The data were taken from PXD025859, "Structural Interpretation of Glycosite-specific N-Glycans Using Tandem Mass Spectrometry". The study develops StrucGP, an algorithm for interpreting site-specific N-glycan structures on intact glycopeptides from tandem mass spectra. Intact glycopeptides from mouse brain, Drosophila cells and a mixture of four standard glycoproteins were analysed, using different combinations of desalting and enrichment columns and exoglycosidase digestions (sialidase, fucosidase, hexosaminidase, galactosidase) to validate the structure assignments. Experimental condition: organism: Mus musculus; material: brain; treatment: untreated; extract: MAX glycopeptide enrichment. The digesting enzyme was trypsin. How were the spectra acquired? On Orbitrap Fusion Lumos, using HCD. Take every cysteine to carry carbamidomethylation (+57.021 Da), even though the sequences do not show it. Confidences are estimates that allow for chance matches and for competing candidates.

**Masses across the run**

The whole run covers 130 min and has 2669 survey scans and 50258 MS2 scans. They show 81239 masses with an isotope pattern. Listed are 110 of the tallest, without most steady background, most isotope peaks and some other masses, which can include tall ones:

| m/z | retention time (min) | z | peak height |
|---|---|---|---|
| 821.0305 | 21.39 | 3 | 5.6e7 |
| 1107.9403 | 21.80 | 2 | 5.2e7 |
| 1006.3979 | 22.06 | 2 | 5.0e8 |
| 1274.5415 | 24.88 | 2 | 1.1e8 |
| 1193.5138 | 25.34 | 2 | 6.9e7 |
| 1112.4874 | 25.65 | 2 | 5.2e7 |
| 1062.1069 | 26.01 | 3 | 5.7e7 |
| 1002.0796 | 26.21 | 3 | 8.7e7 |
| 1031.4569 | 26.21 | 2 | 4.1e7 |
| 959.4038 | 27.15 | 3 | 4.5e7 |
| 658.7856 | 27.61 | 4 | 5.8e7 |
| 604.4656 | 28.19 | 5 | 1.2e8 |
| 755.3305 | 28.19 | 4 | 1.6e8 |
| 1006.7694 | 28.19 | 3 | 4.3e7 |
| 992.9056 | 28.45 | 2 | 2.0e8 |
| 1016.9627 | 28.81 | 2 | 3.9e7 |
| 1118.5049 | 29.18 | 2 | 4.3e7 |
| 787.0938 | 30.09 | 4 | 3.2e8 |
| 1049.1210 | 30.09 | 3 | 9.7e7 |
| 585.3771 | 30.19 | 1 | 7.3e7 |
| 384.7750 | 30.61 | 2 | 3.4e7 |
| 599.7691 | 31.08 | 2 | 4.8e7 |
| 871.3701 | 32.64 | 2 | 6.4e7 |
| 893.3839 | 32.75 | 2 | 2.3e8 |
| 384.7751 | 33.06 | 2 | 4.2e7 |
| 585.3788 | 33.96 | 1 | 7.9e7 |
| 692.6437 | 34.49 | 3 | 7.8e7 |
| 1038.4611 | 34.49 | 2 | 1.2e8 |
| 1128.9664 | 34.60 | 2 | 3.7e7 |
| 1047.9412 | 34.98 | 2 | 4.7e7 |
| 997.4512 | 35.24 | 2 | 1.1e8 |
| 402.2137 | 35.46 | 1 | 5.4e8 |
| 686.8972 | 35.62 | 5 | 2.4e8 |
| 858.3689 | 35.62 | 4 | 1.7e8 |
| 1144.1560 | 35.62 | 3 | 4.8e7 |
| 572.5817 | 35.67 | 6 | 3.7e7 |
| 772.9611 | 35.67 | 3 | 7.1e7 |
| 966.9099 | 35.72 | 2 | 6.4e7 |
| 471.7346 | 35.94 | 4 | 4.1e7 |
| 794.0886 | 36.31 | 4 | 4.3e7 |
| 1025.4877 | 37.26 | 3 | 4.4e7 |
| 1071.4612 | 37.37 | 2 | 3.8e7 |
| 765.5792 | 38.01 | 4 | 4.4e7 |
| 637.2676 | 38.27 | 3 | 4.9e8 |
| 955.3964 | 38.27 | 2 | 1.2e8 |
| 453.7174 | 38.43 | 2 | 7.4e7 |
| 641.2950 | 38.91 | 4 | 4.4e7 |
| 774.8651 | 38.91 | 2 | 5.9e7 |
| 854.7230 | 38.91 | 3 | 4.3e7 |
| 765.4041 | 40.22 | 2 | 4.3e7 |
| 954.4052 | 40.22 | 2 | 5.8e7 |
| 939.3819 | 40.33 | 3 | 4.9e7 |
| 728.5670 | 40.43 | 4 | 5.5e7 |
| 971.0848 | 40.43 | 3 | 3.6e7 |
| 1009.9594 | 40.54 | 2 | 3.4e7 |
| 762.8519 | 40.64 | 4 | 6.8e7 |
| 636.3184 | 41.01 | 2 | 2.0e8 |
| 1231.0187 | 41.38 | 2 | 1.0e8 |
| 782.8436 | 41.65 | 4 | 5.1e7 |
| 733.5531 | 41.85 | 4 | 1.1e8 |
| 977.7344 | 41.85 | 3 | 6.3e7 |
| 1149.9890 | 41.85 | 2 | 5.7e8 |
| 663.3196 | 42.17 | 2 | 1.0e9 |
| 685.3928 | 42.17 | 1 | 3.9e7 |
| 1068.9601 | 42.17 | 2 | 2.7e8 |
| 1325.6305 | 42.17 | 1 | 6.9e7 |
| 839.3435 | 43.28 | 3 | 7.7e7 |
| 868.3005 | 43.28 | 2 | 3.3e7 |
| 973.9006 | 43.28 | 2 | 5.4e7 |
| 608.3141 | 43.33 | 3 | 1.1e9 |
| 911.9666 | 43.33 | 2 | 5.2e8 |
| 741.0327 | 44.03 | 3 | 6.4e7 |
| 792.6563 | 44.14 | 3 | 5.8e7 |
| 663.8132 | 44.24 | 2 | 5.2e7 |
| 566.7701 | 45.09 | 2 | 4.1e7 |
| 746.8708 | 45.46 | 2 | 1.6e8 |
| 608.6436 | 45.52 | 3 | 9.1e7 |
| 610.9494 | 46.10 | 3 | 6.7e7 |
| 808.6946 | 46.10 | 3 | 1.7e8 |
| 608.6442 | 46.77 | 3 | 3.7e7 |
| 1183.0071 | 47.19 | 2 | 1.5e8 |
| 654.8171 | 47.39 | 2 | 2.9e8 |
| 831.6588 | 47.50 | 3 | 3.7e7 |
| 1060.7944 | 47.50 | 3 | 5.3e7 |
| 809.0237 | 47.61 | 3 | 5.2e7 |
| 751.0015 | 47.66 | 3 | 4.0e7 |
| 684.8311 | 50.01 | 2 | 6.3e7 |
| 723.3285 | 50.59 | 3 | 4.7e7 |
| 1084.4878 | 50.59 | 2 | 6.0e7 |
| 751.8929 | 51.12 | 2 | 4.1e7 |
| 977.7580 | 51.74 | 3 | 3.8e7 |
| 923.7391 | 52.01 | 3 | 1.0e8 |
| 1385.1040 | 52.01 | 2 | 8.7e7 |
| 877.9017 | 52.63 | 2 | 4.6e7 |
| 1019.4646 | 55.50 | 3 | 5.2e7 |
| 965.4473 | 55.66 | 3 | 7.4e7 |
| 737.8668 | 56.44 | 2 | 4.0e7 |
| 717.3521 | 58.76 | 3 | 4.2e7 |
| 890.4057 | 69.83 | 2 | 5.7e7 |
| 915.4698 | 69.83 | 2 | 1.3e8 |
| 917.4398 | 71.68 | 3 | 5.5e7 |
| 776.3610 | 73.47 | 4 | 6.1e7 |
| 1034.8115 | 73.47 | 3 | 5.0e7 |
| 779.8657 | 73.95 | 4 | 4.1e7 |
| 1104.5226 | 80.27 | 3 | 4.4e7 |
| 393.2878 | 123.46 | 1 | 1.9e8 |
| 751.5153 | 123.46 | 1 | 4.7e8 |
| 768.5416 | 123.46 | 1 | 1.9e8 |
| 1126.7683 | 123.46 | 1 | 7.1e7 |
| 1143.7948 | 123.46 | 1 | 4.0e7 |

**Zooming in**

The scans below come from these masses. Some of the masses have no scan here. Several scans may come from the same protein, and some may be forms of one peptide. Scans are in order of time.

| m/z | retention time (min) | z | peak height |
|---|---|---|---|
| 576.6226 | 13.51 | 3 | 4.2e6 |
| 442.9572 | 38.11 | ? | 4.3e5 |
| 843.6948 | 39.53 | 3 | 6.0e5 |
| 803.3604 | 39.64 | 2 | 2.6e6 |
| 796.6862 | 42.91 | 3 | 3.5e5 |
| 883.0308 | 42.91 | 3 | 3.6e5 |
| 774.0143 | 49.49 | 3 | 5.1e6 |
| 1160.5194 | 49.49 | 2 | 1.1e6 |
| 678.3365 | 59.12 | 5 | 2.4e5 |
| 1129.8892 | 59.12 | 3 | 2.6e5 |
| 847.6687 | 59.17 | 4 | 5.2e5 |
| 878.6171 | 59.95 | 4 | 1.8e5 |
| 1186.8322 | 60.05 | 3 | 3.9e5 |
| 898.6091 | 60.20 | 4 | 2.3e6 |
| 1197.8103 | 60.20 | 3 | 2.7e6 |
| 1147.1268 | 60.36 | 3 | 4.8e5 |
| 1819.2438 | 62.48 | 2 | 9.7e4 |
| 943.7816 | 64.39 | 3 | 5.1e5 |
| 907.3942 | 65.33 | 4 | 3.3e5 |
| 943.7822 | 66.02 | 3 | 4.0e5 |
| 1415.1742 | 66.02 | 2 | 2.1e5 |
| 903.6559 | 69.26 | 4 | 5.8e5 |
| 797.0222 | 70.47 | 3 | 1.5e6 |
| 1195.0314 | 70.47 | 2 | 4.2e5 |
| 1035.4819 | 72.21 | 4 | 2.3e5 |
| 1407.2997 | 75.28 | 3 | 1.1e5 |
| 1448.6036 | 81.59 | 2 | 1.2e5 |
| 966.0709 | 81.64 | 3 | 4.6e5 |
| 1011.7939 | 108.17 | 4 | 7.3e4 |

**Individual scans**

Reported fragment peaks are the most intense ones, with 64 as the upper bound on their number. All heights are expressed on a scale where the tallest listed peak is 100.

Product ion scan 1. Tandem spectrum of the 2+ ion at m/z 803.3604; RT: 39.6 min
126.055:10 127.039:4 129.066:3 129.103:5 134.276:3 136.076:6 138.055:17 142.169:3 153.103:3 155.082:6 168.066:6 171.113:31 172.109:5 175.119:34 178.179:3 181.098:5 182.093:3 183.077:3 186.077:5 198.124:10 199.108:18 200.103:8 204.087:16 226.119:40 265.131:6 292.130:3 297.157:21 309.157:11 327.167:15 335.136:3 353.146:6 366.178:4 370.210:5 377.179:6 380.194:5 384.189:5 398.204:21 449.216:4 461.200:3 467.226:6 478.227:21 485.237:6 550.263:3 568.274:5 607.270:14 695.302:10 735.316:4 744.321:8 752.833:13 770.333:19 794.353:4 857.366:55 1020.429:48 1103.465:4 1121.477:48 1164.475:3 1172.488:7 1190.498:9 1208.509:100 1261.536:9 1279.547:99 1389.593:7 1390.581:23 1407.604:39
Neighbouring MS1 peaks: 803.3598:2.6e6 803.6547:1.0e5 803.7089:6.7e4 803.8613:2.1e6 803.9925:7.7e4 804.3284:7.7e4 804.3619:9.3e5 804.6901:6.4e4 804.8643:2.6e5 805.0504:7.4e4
Peak annotations: 175.119 (y1); 377.179 (y3); 478.227 (y4); 607.270 (y5); 770.333 (y6); 857.366 (y7); 1020.429 (y8); 1121.477 (y9); 1208.509 (y10); 1279.547 (y11); 1407.604 (y12); 752.833 (y13²⁺); 199.108 (b2); 327.167 (b3); 398.204 (b4); 485.237 (b5); 461.200 (y4-NH3); 1103.465 (y9-H2O); 1190.498 (y10-H2O); 1261.536 (y11-H2O); 1389.593 (y12-H2O); 1390.581 (y12-NH3); 695.302 (y12-H2O²⁺); 744.321 (y13-NH3²⁺); 181.098 (b2-H2O); 309.157 (b3-H2O); 380.194 (b4-H2O); 467.226 (b5-H2O); 568.274 (b6-H2O); 171.113 (a2); 370.210 (a4); 794.353 (precursor-H2O²⁺); 172.109 (int(QA-CO)); 198.124 (int(PQ-CO)); 200.103 (int(QA)); 226.119 (int(PQ)); 297.157 (int(PQA)); 384.189 (int(PQAS)); 136.076 (imm. Y)
Best match: TPQASTYSYETSDR
Confidence: high, 99%
Source protein: Microtubule-associated protein 1B (Map1b, P14873)

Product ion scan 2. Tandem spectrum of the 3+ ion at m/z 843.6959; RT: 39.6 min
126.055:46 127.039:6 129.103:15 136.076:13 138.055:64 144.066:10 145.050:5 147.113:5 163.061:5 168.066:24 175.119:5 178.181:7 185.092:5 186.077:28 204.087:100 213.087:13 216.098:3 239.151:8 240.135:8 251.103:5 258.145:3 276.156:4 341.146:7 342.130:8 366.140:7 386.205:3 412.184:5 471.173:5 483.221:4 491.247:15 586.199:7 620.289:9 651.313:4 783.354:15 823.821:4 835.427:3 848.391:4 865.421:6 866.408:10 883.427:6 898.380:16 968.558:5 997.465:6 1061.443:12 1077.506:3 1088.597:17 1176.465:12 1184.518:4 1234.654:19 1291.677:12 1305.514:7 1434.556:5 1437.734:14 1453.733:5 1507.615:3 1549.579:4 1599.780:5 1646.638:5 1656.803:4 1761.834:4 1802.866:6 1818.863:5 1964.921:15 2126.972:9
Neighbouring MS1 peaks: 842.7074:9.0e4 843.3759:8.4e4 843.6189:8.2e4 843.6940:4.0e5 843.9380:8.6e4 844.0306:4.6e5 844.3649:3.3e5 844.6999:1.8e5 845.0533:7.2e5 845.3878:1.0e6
Peak annotations: 147.113 (y1); 276.156 (y2); 491.247 (y4); 620.289 (y5); 783.354 (y6); 898.380 (y7); 1061.443 (y8); 1176.465 (y9); 1305.514 (y10); 1434.556 (y11); 1549.579 (y12); 1646.638 (y13); 823.821 (y13²⁺); 883.427 (b9); 129.103 (y1-H2O); 258.145 (y2-H2O); 386.205 (y3-H2O); 239.151 (b2-H2O); 240.135 (b2-NH3); 651.313 (b6-NH3); 865.421 (b9-H2O); 866.408 (b9-NH3); 1077.506 (b11-H2O); 216.098 (int(AGS)); 341.146 (int(PEN)); 342.130 (int(PDE)); 412.184 (int(PENA)); 471.173 (int(PDEE)); 483.221 (int(PENAA)); 586.199 (int(PDEED)); 136.076 (imm. Y)
Best match: QKPENAAGSPDEEDYDYESQEK
Confidence: high, 99%
Source protein: Microtubule-associated protein 1B (Map1b, P14873)

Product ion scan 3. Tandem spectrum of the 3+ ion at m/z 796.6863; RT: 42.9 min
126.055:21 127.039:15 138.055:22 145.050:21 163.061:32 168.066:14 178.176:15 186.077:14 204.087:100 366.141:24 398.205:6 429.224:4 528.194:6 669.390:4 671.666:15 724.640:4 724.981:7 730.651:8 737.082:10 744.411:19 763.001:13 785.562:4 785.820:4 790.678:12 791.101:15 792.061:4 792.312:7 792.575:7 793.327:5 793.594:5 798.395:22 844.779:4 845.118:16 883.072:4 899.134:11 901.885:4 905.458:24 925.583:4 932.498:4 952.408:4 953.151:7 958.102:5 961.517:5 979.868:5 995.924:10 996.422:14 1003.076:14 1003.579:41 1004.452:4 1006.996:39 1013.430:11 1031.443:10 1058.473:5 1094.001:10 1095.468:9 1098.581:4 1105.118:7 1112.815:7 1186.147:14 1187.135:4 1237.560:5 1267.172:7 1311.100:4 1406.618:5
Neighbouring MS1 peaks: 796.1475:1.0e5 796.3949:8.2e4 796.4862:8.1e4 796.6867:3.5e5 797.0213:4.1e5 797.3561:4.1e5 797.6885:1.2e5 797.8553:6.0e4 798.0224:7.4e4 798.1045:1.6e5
Peak annotations: 901.885 (y14²⁺); 952.408 (y15²⁺); 995.924 (y16²⁺); 1031.443 (y17²⁺); 1095.468 (y18²⁺); 730.651 (y18³⁺); 763.001 (y19³⁺); 398.205 (b4); 790.678 (precursor-H2O³⁺); 996.422 (y16²⁺ iso1)
Best match: TPQASTYSYETSDRCYTTEK
Confidence: fairly high, 90%
Source protein: Microtubule-associated protein 1B (Map1b, P14873)

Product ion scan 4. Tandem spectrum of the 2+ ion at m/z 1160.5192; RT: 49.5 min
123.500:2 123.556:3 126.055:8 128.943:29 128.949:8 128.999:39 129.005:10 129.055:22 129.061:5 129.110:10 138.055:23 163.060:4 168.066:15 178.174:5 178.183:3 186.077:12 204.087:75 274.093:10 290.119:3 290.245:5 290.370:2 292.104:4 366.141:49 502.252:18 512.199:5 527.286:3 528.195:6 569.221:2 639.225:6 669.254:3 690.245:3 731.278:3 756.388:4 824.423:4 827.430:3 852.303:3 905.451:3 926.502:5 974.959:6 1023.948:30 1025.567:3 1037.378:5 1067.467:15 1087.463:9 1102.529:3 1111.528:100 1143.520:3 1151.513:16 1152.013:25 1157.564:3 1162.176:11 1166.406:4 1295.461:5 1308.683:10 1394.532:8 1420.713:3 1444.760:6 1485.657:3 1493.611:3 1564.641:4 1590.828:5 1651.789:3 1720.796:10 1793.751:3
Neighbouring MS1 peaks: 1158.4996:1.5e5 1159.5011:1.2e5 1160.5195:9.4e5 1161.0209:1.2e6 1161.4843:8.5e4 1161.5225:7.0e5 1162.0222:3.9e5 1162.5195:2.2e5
Peak annotations: 502.252 (y4); 669.254 (y5); 1037.378 (y8); 1295.461 (y10); 1394.532 (y11); 1493.611 (y12); 1564.641 (y13); 1793.751 (y15); 1023.948 (y18²⁺); 1067.467 (y19²⁺); 527.286 (b6); 756.388 (b8); 827.430 (b9); 926.502 (b10); 1025.567 (b11); 1420.713 (b14); 1651.789 (b16); 1087.463 (b20²⁺); 639.225 (y10-H2O²⁺); 974.959 (y18-H3PO4²⁺); 1720.796 (b17-H3PO4); 1111.528 (precursor-H3PO4²⁺); 1151.513 (precursor-H2O²⁺); 1152.013 (precursor-NH3²⁺)
Best match: SVSPGVTQAVVEEHCAS[Phospho]PEEK
Confidence: high, 99%
Source protein: Microtubule-associated protein 1B (Map1b, P14873)

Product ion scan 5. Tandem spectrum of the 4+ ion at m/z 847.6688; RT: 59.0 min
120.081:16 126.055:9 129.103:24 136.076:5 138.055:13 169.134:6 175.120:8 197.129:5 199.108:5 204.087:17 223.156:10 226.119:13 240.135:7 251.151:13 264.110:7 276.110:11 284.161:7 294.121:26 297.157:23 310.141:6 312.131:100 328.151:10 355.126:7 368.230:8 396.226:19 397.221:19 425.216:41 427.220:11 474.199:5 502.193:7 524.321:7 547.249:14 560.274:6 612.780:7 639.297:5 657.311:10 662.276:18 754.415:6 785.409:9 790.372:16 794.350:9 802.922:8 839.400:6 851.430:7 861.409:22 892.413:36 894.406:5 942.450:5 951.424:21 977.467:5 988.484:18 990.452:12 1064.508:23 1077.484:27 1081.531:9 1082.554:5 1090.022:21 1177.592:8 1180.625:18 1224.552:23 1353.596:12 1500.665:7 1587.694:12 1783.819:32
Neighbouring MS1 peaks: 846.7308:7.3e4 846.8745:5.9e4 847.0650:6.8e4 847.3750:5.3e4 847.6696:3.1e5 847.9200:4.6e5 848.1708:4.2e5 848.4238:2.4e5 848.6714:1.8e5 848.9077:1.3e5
Peak annotations: 175.120 (y1); 547.249 (y4); 662.276 (y5); 790.372 (y6); 861.409 (y7); 990.452 (y8); 1077.484 (y9); 1224.552 (y10); 612.780 (y10²⁺); 1353.596 (y11); 1500.665 (y12); 1587.694 (y13); 794.350 (y13²⁺); 1783.819 (y15); 892.413 (y15²⁺); 977.467 (y17²⁺); 1090.022 (y19²⁺); 988.484 (y26³⁺); 312.131 (b3); 425.216 (b4); 851.430 (b8); 802.922 (b15²⁺); 1082.554 (b20²⁺); 294.121 (b3-H2O); 397.221 (a4); 169.134 (int(VP-CO)); 197.129 (int(VP)); 199.108 (int(PT)); 223.156 (int(HL-CO)); 226.119 (int(PQ)); 251.151 (int(HL)); 284.161 (int(PVS)); 297.157 (int(PQA)); 310.141 (int(PTE-H2O)); 328.151 (int(PTE)); 396.226 (int(PQAV)); 427.220 (int(PTEV)); 560.274 (int(PVSFE)); 657.311 (int(PTEVTE)); 120.081 (imm. F)
Best match: SSHLPTEVTEKPQAVPVSFEFSEAKDENER
Confidence: high, 99%
Source protein: Microtubule-associated protein 1B (Map1b, P14873)

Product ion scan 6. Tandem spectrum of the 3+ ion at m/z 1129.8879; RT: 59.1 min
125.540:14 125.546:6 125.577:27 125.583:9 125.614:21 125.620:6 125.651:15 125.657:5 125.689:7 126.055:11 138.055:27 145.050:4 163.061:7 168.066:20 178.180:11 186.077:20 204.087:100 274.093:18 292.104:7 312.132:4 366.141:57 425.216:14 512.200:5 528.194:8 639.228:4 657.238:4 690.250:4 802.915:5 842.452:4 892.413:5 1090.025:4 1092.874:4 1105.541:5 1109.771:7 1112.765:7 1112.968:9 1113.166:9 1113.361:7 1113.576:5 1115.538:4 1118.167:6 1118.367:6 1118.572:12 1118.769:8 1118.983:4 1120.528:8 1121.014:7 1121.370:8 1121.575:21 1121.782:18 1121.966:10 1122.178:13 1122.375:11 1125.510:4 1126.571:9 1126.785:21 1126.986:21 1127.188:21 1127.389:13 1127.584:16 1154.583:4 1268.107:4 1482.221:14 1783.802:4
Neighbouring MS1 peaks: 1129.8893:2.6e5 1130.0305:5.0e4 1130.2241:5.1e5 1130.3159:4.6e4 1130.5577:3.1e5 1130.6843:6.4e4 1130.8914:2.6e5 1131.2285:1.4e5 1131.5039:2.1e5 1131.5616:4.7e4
The same neutral mass as scan 5, in a different charge state and at about the same time. Recurring here: scan 5's b3, b4, b15²⁺, y15, y15²⁺ and y19²⁺.
Peak annotations: 1783.802 (y15); 892.413 (y15²⁺); 1090.025 (y19²⁺); 1482.221 (y26²⁺); 312.132 (b3); 425.216 (b4); 802.915 (b15²⁺); 842.452 (b16-H2O²⁺)
Best match: SSHLPTEVTEKPQAVPVSFEFSEAKDENER
Confidence: low, 60%
Lower-ranked matches: anything else [low, 40%]
Source protein: Microtubule-associated protein 1B (Map1b, P14873), if the peptide is right

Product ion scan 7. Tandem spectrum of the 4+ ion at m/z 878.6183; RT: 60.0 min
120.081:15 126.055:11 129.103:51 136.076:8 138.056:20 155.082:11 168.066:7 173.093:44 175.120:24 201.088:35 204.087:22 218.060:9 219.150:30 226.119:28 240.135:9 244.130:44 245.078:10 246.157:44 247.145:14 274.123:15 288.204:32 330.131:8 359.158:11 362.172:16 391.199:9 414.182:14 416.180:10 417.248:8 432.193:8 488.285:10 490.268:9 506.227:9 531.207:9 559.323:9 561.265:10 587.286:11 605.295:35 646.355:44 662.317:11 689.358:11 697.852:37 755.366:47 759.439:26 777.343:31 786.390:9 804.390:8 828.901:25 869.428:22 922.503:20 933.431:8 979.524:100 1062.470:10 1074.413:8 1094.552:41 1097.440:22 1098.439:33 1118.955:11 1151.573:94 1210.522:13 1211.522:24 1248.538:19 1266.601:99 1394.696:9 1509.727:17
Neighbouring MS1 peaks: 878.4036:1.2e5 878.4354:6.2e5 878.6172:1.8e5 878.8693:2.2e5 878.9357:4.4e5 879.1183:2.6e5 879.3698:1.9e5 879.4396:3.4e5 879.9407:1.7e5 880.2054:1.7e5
Peak annotations: 175.120 (y1); 246.157 (y2); 561.265 (y5); 689.358 (y6); 804.390 (y7); 933.431 (y8); 1062.470 (y9); 1248.538 (y11); 1118.955 (y20²⁺); 201.088 (b2); 330.131 (b3); 173.093 (a2)
Best match: AEEDMDDVLEKGEAEQSEEEGEEEDKAEDAR
Confidence: fairly high, 90%
Source protein: Microtubule-associated protein 1B (Map1b, P14873)

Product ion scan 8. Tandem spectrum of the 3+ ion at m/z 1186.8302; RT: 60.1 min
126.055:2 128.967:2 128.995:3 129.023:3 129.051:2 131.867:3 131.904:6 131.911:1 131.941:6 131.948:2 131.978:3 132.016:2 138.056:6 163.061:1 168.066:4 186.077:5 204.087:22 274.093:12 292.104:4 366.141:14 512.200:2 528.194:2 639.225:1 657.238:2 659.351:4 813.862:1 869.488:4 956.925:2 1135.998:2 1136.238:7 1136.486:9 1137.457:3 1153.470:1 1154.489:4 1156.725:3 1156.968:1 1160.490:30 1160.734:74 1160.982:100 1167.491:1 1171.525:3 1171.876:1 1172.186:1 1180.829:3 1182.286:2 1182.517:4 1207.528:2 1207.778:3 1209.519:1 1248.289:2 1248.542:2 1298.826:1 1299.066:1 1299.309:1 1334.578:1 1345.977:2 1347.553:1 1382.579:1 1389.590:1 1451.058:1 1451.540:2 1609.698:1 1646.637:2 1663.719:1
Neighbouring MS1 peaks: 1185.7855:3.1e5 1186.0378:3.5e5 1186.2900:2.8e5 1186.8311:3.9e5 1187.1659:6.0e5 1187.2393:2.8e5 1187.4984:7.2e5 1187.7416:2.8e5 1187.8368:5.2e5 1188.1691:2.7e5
Peak annotations: 1646.637 (y13); 1137.457 (y20²⁺); 1382.579 (y24²⁺); 813.862 (b14²⁺); 956.925 (b18²⁺); 1609.698 (b14-NH3); 1180.829 (precursor-H2O³⁺)
Best match: TPGDFNYAYQKPEN[Deamidated]AAGSPDEEDYDYESQEK
Confidence: low, 45%
Lower-ranked matches: TPGDFNYAYQ[Deamidated]KPENAAGSPDEEDYDYESQEK [very low, 10%]; anything else [low, 45%]
Positional isomers that this scan does not fully resolve.
Source protein: Microtubule-associated protein 1B (Map1b, P14873), if the peptide is right

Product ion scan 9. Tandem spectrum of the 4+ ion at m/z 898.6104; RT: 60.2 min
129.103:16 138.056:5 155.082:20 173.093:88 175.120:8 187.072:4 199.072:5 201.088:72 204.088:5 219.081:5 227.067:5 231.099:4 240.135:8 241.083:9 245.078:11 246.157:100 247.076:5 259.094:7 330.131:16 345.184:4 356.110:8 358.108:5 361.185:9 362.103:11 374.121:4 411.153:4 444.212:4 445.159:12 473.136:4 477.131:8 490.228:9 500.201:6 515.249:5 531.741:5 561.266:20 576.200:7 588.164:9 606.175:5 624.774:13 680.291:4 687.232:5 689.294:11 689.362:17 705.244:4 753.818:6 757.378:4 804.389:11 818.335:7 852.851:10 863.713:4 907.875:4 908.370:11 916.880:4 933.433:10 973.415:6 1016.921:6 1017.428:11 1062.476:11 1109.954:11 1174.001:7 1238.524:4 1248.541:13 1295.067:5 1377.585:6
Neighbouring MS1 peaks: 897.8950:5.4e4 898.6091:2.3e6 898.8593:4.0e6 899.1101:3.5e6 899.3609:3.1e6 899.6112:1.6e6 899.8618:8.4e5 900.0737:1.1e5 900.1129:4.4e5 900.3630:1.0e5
Against scan 7, the neutral mass is about 79.97 Da heavier. Shared peaks include that scan's y1, y2, y5, y6, y7, y8, y9 and y11.
Peak annotations: 175.120 (y1); 246.157 (y2); 361.185 (y3); 490.228 (y4); 561.266 (y5); 689.362 (y6); 345.184 (y6²⁺); 804.389 (y7); 933.433 (y8); 1062.476 (y9); 531.741 (y9²⁺); 1248.541 (y11); 624.774 (y11²⁺); 1377.585 (y12); 689.294 (y12²⁺); 753.818 (y13²⁺); 818.335 (y14²⁺); 201.088 (b2); 330.131 (b3); 445.159 (b4); 576.200 (b5); 680.291 (y12-H2O²⁺); 852.851 (y15-H3PO4²⁺); 916.880 (y16-H3PO4²⁺); 1016.921 (y18-H3PO4²⁺); 1109.954 (y20-H3PO4²⁺); 1174.001 (y21-H3PO4²⁺); 1238.524 (y22-H3PO4²⁺); 1295.067 (y23-H3PO4²⁺); 173.093 (a2); 187.072 (int(GE)); 219.081 (int(DM-CO)); 227.067 (int(ED-H2O)); 231.099 (int(EE-CO)); 241.083 (int(EE-H2O)); 245.078 (int(ED)); 247.076 (int(DM)); 259.094 (int(EE)); 356.110 (int(EED-H2O)); 362.103 (int(DMD)); 374.121 (int(EED)); 444.212 (int(EKGE)); 477.131 (int(DMDD)); 1017.428 (y18-H3PO4²⁺ iso1)
Best match: AEEDMDDVLEKGEAEQS[Phospho]EEEGEEEDKAEDAR
Confidence: high, 98%
Source protein: Microtubule-associated protein 1B (Map1b, P14873)

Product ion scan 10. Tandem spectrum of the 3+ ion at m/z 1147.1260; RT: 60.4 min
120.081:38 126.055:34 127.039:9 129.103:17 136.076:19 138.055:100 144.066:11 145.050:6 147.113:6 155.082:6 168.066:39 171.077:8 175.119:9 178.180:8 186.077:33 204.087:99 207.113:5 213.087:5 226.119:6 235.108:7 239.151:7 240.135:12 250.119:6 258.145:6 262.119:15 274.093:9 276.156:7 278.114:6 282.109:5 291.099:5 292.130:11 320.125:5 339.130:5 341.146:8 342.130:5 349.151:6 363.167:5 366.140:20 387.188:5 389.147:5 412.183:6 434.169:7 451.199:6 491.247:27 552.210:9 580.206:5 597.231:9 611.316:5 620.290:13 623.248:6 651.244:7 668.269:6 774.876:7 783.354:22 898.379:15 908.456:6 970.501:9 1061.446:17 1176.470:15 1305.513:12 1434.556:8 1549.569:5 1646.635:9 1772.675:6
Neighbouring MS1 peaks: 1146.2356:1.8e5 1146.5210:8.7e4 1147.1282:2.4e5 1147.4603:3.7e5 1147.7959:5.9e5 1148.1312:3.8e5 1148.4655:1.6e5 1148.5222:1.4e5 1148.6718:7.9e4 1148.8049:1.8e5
Against scan 2, this peptide measures about 910.29 Da heavier. Recurring here: scan 2's y5, y6, y7, y8, y9, y10, y11 and y13.
Peak annotations: 147.113 (y1); 276.156 (y2); 491.247 (y4); 620.290 (y5); 783.354 (y6); 898.379 (y7); 1061.446 (y8); 1176.470 (y9); 1305.513 (y10); 1434.556 (y11); 1646.635 (y13); 320.125 (b3); 434.169 (b4); 597.231 (b5); 668.269 (b6); 129.103 (y1-H2O); 258.145 (y2-H2O); 387.188 (y3-NH3); 1772.675 (y15-H3PO4); 580.206 (b5-NH3); 651.244 (b6-NH3); 292.130 (a3); 341.146 (int(PEN)); 342.130 (int(PDE)); 349.151 (int(NYA)); 363.167 (int(AYQ)); 412.183 (int(PENA)); 120.081 (imm. F); 136.076 (imm. Y)
Best match: GDFNYAYQKPENAAGS[Phospho]PDEEDYDYESQEK
Confidence: fairly high, 95%
Source protein: Microtubule-associated protein 1B (Map1b, P14873)

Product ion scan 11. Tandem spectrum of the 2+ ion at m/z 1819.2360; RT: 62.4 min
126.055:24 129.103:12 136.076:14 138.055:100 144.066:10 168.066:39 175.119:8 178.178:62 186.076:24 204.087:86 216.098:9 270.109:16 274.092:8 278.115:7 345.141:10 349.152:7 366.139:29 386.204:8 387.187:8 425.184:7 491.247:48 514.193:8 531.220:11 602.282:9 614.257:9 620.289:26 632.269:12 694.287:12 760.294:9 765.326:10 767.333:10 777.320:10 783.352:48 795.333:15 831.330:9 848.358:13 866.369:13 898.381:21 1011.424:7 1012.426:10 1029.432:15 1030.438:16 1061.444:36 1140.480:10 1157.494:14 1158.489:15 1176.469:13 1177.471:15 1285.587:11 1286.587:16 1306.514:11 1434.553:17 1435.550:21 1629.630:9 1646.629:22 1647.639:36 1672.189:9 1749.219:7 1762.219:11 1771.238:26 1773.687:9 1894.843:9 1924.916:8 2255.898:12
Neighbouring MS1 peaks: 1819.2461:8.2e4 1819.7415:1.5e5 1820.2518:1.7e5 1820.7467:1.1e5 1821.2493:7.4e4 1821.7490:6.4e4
Relative to scan 10, the neutral mass is about 198.10 Da heavier. Shared peaks include that scan's y4, y5, y6, y7, y8, y9, y11 and y13. Shifted by that mass: scan 10's b4 to 632.269 (b6 here), b5 to 795.333 (b7 here), b6 to 866.369 (b8 here).
Peak annotations: 491.247 (y4); 620.289 (y5); 783.352 (y6); 898.381 (y7); 1061.444 (y8); 1176.469 (y9); 1434.553 (y11); 1646.629 (y13); 632.269 (b6); 795.333 (b7); 866.369 (b8); 1029.432 (b9); 1157.494 (b10); 1285.587 (b11); 129.103 (y1-H2O); 386.204 (y3-H2O); 387.187 (y3-NH3); 602.282 (y5-H2O); 614.257 (b6-H2O); 777.320 (b7-H2O); 848.358 (b8-H2O); 1011.424 (b9-H2O); 767.333 (a7); 270.109 (int(PGD)); 345.141 (int(ESQ)); 349.152 (int(NYA)); 425.184 (int(FNY)); 531.220 (int(PGDFN)); 694.287 (int(PGDFNY)); 136.076 (imm. Y); 1030.438 (b9 iso1); 1158.489 (b10 iso1); 1177.471 (y9 iso1); 1286.587 (b11 iso1); 1435.550 (y11 iso1); 1647.639 (y13 iso1)
Best match: TPGDFNYAYQKPENAAGS[Phospho]PDEEDYDYESQEK
Confidence: fairly high, 90%
Source protein: Microtubule-associated protein 1B (Map1b, P14873)

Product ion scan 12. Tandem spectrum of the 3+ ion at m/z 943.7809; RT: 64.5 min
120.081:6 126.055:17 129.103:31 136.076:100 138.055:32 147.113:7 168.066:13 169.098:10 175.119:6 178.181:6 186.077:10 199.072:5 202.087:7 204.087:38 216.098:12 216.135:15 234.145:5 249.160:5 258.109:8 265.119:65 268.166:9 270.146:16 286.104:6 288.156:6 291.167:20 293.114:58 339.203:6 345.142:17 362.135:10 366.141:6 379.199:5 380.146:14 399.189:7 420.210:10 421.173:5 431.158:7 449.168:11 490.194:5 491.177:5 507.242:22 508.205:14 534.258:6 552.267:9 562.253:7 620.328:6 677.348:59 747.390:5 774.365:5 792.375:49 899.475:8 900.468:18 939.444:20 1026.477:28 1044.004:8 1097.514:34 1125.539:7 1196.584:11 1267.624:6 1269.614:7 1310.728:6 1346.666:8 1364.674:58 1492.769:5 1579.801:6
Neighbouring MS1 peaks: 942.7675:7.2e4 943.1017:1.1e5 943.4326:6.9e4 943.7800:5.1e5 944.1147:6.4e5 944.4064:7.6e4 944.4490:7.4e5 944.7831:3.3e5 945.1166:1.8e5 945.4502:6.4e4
Peak annotations: 147.113 (y1); 234.145 (y2); 291.167 (y3); 420.210 (y4); 507.242 (y5); 620.328 (y6); 677.348 (y7); 792.375 (y8); 939.444 (y9); 1026.477 (y10); 1097.514 (y11); 1196.584 (y12); 1267.624 (y13); 1364.674 (y14); 1492.769 (y15); 1579.801 (y16); 1044.004 (y20²⁺); 1125.539 (y21²⁺); 293.114 (b2); 380.146 (b3); 129.103 (y1-H2O); 216.135 (y2-H2O); 774.365 (y8-H2O); 1346.666 (y14-H2O); 362.135 (b3-H2O); 449.168 (b4-H2O); 562.253 (b5-H2O); 265.119 (a2); 169.098 (int(PA)); 216.098 (int(SQ)); 258.109 (int(QE)); 268.166 (int(PAV)); 270.146 (int(SSL-H2O)); 288.156 (int(SSL)); 339.203 (int(PAVA)); 345.142 (int(SQE)); 379.199 (int(YSK)); 421.173 (int(QEY)); 508.205 (int(YSQE)); 120.081 (imm. F); 136.076 (imm. Y)
Best match: YESSLYSQEYSKPAVASFN[Deamidated]GLSEGSK
Confidence: high, 99%
Source protein: Microtubule-associated protein 1B (Map1b, P14873)

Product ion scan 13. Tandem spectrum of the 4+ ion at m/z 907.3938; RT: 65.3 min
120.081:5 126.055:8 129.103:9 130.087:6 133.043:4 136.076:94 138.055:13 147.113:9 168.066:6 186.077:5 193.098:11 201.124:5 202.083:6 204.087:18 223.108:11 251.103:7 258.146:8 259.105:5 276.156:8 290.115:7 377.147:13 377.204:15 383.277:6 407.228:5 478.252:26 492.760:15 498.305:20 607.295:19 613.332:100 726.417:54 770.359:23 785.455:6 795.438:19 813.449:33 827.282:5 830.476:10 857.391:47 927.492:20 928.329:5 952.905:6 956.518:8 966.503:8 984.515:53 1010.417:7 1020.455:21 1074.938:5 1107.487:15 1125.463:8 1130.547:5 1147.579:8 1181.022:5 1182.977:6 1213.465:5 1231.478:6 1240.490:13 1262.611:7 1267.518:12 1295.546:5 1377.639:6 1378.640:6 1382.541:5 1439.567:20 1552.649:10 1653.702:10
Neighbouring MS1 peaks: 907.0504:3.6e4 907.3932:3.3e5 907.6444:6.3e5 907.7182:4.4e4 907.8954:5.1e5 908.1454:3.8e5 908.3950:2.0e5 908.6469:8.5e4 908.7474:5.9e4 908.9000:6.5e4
Peak annotations: 147.113 (y1); 276.156 (y2); 377.204 (y3); 478.252 (y4); 607.295 (y5); 770.359 (y6); 857.391 (y7); 1020.455 (y8); 1107.487 (y9); 1267.518 (y10); 1382.541 (y11); 1439.567 (y12); 1552.649 (y13); 1653.702 (y14); 952.905 (y17²⁺); 1010.417 (y18²⁺); 1074.938 (y19²⁺); 1125.463 (y20²⁺); 1182.977 (y21²⁺); 1240.490 (y22²⁺); 383.277 (b3); 498.305 (b4); 613.332 (b5); 726.417 (b6); 813.449 (b7); 407.228 (b7²⁺); 927.492 (b8); 984.515 (b9); 492.760 (b9²⁺); 1147.579 (b10); 1262.611 (b11); 1377.639 (b12); 129.103 (y1-H2O); 130.087 (y1-NH3); 258.146 (y2-H2O); 1231.478 (y22-H2O²⁺); 795.438 (b7-H2O); 966.503 (b9-H2O); 1130.547 (b10-NH3); 1295.546 (b24-NH3²⁺); 785.455 (a7); 956.518 (a9); 201.124 (int(IS)); 202.083 (int(SN)); 223.108 (int(SY-CO)); 251.103 (int(SY)); 259.105 (int(SNG)); 133.043 (imm. C(cam)); 136.076 (imm. Y); 1378.640 (b12 iso1)
Best match: RLLDDISNGYDDTEDGGHTLGDCSYSYETTEK
Confidence: high, 99%
Source protein: Microtubule-associated protein 1B (Map1b, P14873)

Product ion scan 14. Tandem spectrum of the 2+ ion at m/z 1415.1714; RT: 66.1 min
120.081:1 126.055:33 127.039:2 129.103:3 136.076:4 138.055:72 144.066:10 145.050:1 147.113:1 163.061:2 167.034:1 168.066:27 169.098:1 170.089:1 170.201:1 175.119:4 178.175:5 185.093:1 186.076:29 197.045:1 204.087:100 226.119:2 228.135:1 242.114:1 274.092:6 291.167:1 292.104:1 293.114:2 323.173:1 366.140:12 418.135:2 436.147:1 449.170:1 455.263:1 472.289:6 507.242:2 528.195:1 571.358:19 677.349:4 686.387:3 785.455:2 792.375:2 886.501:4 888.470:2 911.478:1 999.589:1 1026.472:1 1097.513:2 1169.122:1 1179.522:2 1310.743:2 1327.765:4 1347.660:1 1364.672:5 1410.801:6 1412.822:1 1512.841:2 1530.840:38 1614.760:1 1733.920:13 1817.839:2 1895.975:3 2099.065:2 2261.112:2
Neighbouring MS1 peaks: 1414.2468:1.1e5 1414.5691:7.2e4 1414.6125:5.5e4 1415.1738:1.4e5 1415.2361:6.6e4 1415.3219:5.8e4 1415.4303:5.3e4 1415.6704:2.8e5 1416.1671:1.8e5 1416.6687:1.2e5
The same neutral mass as scan 12, at another charge, but 2 min later. Recurring here: that scan's y1, y3, y5, y7, y8, y10, y11 and y14.
Peak annotations: 147.113 (y1); 291.167 (y3); 507.242 (y5); 677.349 (y7); 792.375 (y8); 1026.472 (y10); 1097.513 (y11); 1364.672 (y14); 293.114 (b2); 129.103 (y1-H2O); 449.170 (b4-H2O); 120.081 (imm. F); 136.076 (imm. Y)
Best match: YESSLYSQEYSKPAVASFN[Deamidated]GLSEGSK
Confidence: fairly high, 90%
Source protein: Microtubule-associated protein 1B (Map1b, P14873)

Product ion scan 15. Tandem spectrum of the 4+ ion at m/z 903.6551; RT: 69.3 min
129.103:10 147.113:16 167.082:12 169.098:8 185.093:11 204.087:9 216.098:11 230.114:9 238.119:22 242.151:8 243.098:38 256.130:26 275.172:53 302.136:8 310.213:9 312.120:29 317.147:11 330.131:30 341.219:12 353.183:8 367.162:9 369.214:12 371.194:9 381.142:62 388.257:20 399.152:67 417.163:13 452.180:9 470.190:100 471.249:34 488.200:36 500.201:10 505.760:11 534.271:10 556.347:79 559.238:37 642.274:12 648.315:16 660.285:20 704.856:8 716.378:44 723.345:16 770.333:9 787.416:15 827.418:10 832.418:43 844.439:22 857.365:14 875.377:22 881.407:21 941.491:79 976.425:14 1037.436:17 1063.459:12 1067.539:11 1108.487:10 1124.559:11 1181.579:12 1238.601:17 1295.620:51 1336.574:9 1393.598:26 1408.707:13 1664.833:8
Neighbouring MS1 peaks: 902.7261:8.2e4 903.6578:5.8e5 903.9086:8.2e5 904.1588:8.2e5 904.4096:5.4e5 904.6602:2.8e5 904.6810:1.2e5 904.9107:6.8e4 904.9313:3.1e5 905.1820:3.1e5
Peak annotations: 770.333 (y6); 857.365 (y7); 185.093 (b2); 488.200 (b5); 559.238 (b6); 167.082 (b2-H2O); 470.190 (b5-H2O)
Best match: SPDTSAYCYETMEKITKTPQASTYSYETSDR with an M+1 precursor
Confidence: low, 50%
Lower-ranked matches: SPDTSAYCYETMEKITKTPQ[Deamidated]ASTYSYETSDR [very low, 5%]; anything else [low, 45%]
Deamidation and a 13C precursor both add about 1 Da.
Source protein: Microtubule-associated protein 1B (Map1b, P14873), if the peptide is right

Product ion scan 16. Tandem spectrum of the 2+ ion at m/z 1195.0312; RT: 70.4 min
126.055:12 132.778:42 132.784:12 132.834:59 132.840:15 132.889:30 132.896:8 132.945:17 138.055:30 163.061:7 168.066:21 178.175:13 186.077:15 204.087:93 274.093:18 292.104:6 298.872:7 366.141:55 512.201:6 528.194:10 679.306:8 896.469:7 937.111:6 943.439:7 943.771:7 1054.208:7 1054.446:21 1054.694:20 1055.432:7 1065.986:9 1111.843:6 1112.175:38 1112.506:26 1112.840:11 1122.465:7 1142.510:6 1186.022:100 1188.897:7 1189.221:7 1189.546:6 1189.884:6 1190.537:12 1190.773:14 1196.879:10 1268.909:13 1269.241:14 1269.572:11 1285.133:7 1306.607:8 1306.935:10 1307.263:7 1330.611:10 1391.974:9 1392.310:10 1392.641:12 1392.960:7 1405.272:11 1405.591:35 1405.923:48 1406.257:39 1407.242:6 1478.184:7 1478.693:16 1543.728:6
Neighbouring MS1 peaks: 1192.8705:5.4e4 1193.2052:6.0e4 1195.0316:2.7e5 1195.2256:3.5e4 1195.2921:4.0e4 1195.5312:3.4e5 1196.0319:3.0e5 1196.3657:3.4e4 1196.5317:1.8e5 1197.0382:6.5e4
Peak annotations: 896.469 (y8); 1065.986 (y19²⁺); 1055.432 (b19-H2O²⁺); 1186.022 (precursor-H2O²⁺)
Best match: EEGYEPDKTEAEDYVMAVADK
Confidence: low, 60%
Lower-ranked matches: anything else [low, 40%]
Source protein: Microtubule-associated protein 1B (Map1b, P14873), if the peptide is right

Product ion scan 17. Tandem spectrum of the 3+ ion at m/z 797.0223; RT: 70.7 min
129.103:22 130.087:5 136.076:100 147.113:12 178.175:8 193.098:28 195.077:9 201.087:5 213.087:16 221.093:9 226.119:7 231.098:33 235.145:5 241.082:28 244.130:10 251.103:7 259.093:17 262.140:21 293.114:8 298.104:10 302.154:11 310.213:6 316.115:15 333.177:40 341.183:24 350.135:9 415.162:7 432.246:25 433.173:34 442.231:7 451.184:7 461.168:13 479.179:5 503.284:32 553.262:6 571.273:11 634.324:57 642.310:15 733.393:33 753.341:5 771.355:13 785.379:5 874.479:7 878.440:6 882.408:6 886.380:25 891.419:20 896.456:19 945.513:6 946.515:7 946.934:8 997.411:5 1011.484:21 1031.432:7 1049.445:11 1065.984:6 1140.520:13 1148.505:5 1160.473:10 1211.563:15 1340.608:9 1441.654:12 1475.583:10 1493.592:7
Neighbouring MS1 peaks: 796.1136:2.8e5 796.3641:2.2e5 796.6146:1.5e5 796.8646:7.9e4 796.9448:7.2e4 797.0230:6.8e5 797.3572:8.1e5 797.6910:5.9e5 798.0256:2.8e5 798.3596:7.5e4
Peak annotations: 147.113 (y1); 262.140 (y2); 333.177 (y3); 432.246 (y4); 503.284 (y5); 634.324 (y6); 733.393 (y7); 896.456 (y8); 1011.484 (y9); 1140.520 (y10); 1211.563 (y11); 1340.608 (y12); 1441.654 (y13); 785.379 (y14²⁺); 891.419 (y16²⁺); 1065.984 (y19²⁺); 259.093 (b2); 316.115 (b3); 479.179 (b4); 1049.445 (b9); 1493.592 (b13); 129.103 (y1-H2O); 130.087 (y1-NH3); 244.130 (y2-H2O); 878.440 (y8-H2O); 882.408 (y16-H2O²⁺); 946.934 (y17-H2O²⁺); 241.082 (b2-H2O); 298.104 (b3-H2O); 461.168 (b4-H2O); 1031.432 (b9-H2O); 1160.473 (b10-H2O); 1475.583 (b13-H2O); 231.098 (a2); 451.184 (a4); 193.098 (int(GY-CO)); 201.087 (int(EA)); 213.087 (int(PD)); 221.093 (int(GY)); 293.114 (int(YE)); 302.154 (int(VMA)); 341.183 (int(PDK)); 350.135 (int(EGY)); 442.231 (int(PDKT)); 571.273 (int(PDKTE)); 642.310 (int(PDKTEA)); 136.076 (imm. Y)
Best match: EEGYEPDKTEAEDYVMAVADK
Confidence: high, 99%
Source protein: Microtubule-associated protein 1B (Map1b, P14873)

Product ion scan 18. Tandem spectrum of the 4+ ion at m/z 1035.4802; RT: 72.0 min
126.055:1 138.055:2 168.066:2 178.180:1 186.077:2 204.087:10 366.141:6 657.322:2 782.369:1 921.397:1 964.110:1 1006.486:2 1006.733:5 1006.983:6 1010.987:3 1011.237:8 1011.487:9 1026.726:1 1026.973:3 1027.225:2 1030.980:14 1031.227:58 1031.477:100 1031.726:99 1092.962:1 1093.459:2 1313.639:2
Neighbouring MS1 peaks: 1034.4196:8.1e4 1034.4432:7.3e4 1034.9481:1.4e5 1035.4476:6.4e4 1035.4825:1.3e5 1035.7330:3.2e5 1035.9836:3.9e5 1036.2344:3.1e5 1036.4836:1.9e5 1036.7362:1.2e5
Peak annotations: 1313.639 (y12); 657.322 (y12²⁺); 782.369 (y14²⁺); 1010.987 (precursor-H3PO4⁴⁺); 1030.980 (precursor-H2O⁴⁺); 1031.227 (precursor-NH3⁴⁺); 1011.237 (precursor-H3PO4⁴⁺ iso1); 1011.487 (precursor-H3PO4⁴⁺ iso2); 1031.477 (precursor-NH3⁴⁺ iso1); 1031.726 (precursor-NH3⁴⁺ iso2)
Best match: QS[Phospho]PDHPTLGASVLHITENGPTEVDYSPSDIQDSSLSHK
Confidence: very low, 20%
Lower-ranked matches: QSPDHPTLGASVLHITENGPT[Phospho]EVDYSPSDIQDSSLSHK [very low, 5%]; QSPDHPTLGASVLHITENGPTEVDYS[Phospho]PSDIQDSSLSHK [very low, 5%]; QSPDHPTLGAS[Phospho]VLHITENGPTEVDYSPSDIQDSSLSHK [very low, 5%]; anything else [medium, 65%]
Positional isomers that this scan does not fully resolve.
Source protein: Microtubule-associated protein 1B (Map1b, P14873), if the peptide is right

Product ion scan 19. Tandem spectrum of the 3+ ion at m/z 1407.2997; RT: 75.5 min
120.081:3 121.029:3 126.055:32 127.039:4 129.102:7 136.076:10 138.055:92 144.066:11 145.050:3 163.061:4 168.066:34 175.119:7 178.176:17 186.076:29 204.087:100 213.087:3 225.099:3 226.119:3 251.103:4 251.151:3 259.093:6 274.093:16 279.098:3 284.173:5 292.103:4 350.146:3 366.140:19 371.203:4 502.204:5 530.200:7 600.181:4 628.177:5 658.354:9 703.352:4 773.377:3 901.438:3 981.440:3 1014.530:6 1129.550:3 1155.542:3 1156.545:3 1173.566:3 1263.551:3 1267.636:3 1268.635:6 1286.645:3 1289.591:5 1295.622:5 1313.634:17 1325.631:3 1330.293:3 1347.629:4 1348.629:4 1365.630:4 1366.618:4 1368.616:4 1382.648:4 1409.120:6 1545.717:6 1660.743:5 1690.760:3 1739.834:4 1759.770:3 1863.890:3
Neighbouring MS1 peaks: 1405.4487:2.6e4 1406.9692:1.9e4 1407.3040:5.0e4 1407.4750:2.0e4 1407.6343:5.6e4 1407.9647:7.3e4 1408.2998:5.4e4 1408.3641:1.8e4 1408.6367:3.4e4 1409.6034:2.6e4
Peak annotations: 284.173 (y2); 371.203 (y3); 658.354 (y6); 773.377 (y7); 901.438 (y8); 1014.530 (y9); 1129.550 (y10); 1313.634 (y12); 1863.890 (b17); 129.102 (y1-H2O); 1295.622 (y12-H2O); 1382.648 (y13-H3PO4); 1545.717 (y14-H3PO4); 1660.743 (y15-H3PO4); 628.177 (b5-NH3); 1365.630 (b13-H2O); 1366.618 (b13-NH3); 136.076 (imm. Y)
Best match: QS[Phospho]PDHPTLGASVLHITENGPTEVDYS[Phospho]PSDIQDSSLSHK with an M+1 precursor
Confidence: fairly high, 85%
Lower-ranked matches: anything else [very low, 15%]
Source protein: Microtubule-associated protein 1B (Map1b, P14873)

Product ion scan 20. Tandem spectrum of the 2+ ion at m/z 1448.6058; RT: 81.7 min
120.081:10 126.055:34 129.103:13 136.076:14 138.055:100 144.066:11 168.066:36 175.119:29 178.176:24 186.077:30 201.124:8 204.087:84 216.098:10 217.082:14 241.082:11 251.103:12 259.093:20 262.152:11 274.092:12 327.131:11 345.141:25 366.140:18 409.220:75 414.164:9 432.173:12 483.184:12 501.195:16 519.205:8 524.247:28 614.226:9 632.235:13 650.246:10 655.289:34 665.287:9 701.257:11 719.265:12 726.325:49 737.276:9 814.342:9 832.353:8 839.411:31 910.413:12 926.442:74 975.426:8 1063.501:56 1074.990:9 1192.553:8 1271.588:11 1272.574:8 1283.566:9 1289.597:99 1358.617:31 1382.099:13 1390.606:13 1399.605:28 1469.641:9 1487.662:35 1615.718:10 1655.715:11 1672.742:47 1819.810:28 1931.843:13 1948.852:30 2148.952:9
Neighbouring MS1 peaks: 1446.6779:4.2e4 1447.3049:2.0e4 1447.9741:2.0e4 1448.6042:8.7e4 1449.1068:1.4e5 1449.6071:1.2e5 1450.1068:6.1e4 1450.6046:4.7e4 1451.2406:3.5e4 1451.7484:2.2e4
Peak annotations: 175.119 (y1); 262.152 (y2); 409.220 (y3); 524.247 (y4); 655.289 (y5); 726.325 (y6); 839.411 (y7); 926.442 (y8); 1063.501 (y9); 1192.553 (y10); 1289.597 (y11); 217.082 (b2); 345.141 (b3); 432.173 (b4); 519.205 (b5); 650.246 (b6); 737.276 (b7); 1271.588 (y11-H2O); 1272.574 (y11-NH3); 1358.617 (y12-H3PO4); 1487.662 (y13-H3PO4); 1615.718 (y14-H3PO4); 1672.742 (y15-H3PO4); 1819.810 (y16-H3PO4); 910.413 (y16-H3PO4²⁺); 1948.852 (y17-H3PO4); 1074.990 (y19-H3PO4²⁺); 327.131 (b3-H2O); 414.164 (b4-H2O); 501.195 (b5-H2O); 632.235 (b6-H2O); 719.265 (b7-H2O); 832.353 (b8-H2O); 1399.605 (precursor-H3PO4²⁺); 201.124 (int(SI)); 216.098 (int(QS)); 120.081 (imm. F)
Best match: SEQSSMSIEFGQES[Phospho]PEHSLAMDFSR
Confidence: high, 99%
Source protein: Microtubule-associated protein 1B (Map1b, P14873)

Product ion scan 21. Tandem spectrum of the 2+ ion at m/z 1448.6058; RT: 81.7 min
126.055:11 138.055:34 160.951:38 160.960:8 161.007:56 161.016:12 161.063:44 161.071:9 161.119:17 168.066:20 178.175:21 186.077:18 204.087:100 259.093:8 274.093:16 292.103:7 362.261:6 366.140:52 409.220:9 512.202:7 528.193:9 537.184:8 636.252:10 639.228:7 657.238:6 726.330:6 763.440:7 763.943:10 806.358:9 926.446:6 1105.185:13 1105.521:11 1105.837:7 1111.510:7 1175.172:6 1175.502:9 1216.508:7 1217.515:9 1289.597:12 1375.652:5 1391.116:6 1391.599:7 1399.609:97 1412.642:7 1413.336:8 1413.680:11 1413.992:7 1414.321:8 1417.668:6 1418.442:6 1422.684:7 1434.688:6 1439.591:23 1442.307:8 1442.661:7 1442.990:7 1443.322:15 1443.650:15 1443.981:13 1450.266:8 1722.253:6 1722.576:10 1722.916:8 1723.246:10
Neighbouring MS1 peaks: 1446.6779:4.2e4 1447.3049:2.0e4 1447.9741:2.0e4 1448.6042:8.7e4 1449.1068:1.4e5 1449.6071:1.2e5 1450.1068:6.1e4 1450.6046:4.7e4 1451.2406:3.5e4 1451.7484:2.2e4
Peak annotations: 409.220 (y3); 726.330 (y6); 926.446 (y8); 1289.597 (y11); 1175.502 (y10-NH3); 1399.609 (precursor-H3PO4²⁺); 1439.591 (precursor-H2O²⁺)
Best match: S[Phospho]EQSSMSIEFGQESPEHSLAMDFSR
Confidence: low, 40%
Lower-ranked matches: anything else [low, 60%]
Source protein: Microtubule-associated protein 1B (Map1b, P14873), if the peptide is right

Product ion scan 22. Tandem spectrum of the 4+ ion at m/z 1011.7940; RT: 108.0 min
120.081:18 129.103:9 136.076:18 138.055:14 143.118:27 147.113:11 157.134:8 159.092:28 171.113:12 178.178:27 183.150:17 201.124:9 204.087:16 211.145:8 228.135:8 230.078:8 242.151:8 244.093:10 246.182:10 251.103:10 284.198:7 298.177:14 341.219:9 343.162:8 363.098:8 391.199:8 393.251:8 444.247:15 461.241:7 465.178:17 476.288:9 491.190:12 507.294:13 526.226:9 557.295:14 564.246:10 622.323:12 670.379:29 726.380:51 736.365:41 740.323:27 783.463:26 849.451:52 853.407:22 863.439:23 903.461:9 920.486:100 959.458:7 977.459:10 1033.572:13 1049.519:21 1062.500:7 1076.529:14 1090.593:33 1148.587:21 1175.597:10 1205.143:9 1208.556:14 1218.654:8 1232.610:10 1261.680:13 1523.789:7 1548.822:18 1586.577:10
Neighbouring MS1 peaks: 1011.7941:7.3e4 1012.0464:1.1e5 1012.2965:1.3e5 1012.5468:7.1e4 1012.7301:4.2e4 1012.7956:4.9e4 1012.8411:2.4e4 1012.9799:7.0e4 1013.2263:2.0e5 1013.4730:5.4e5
Peak annotations: 147.113 (y1); 444.247 (y4); 726.380 (y7); 863.439 (y8); 1049.519 (y9); 1148.587 (y10); 1261.680 (y11); 1548.822 (y14); 1205.143 (y22²⁺); 557.295 (b5); 670.379 (b6); 783.463 (b7); 129.103 (y1-H2O); 1033.572 (b10-H2O); 298.177 (int(PIS)); 461.241 (int(PISY)); 526.226 (int(PNGQE)); 136.076 (imm. Y); 159.092 (imm. W)
Best match: DKAELILPNGQEVDIPISYLTSVSSLIVWHPANPAEK
Confidence: fairly high, 90%
Source protein: Microtubule-associated protein 1B (Map1b, P14873)

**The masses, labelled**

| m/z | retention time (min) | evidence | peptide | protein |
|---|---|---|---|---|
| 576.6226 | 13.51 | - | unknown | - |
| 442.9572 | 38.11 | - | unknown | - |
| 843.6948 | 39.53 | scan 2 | QKPENAAGSPDEEDYDYESQEK | Map1b |
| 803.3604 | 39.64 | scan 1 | TPQASTYSYETSDR | Map1b |
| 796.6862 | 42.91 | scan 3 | TPQASTYSYETSDRCYTTEK | Map1b |
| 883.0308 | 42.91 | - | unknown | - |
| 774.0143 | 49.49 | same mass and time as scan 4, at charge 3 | SVSPGVTQAVVEEHCAS[Phospho]PEEK | Map1b |
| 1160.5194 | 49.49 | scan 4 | SVSPGVTQAVVEEHCAS[Phospho]PEEK | Map1b |
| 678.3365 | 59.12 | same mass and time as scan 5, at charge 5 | SSHLPTEVTEKPQAVPVSFEFSEAKDENER | Map1b |
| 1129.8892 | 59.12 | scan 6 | SSHLPTEVTEKPQAVPVSFEFSEAKDENER (uncertain) | Map1b, if the peptide is right |
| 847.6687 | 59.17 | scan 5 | SSHLPTEVTEKPQAVPVSFEFSEAKDENER | Map1b |
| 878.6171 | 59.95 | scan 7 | AEEDMDDVLEKGEAEQSEEEGEEEDKAEDAR | Map1b |
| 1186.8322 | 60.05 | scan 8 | TPGDFNYAYQKPEN[Deamidated]AAGSPDEEDYDYESQEK (only a guess) | Map1b, if the peptide is right |
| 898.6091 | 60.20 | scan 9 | AEEDMDDVLEKGEAEQS[Phospho]EEEGEEEDKAEDAR | Map1b |
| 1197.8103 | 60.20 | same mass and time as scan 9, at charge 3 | AEEDMDDVLEKGEAEQS[Phospho]EEEGEEEDKAEDAR | Map1b |
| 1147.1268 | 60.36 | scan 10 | GDFNYAYQKPENAAGS[Phospho]PDEEDYDYESQEK | Map1b |
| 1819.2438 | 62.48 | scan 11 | TPGDFNYAYQKPENAAGS[Phospho]PDEEDYDYESQEK | Map1b |
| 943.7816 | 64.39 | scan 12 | YESSLYSQEYSKPAVASFN[Deamidated]GLSEGSK | Map1b |
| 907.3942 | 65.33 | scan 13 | RLLDDISNGYDDTEDGGHTLGDCSYSYETTEK | Map1b |
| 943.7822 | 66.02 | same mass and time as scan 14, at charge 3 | YESSLYSQEYSKPAVASFN[Deamidated]GLSEGSK | Map1b |
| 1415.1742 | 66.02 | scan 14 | YESSLYSQEYSKPAVASFN[Deamidated]GLSEGSK | Map1b |
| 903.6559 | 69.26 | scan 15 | SPDTSAYCYETMEKITKTPQASTYSYETSDR with an M+1 precursor (uncertain) | Map1b, if the peptide is right |
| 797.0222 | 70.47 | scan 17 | EEGYEPDKTEAEDYVMAVADK | Map1b |
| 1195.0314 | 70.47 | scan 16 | EEGYEPDKTEAEDYVMAVADK (uncertain) | Map1b, if the peptide is right |
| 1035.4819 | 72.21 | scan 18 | QS[Phospho]PDHPTLGASVLHITENGPTEVDYSPSDIQDSSLSHK (only a guess) | Map1b, if the peptide is right |
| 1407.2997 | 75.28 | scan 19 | QS[Phospho]PDHPTLGASVLHITENGPTEVDYS[Phospho]PSDIQDSSLSHK with an M+1 precursor | Map1b |
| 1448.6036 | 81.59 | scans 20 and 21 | SEQSSMSIEFGQES[Phospho]PEHSLAMDFSR | Map1b |
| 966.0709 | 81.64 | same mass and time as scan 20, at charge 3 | SEQSSMSIEFGQES[Phospho]PEHSLAMDFSR | Map1b |
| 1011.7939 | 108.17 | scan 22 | DKAELILPNGQEVDIPISYLTSVSSLIVWHPANPAEK | Map1b |

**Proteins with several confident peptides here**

- Scans 1, 2, 3, 4, 5, 7, 9, 10, 11, 12, 13, 14, 17, 19, 20 and 22: 14 peptides of Microtubule-associated protein 1B (Map1b, P14873). These scans cover residues 447-483, 997-1048, 1162-1187, 1291-1311, 1340-1369, 1636-1698, 1860-1890, 1978-2009 and 2047-2066 of its 2464 residues. Scans 6, 8, 15, 16, 18 and 21 may belong here too.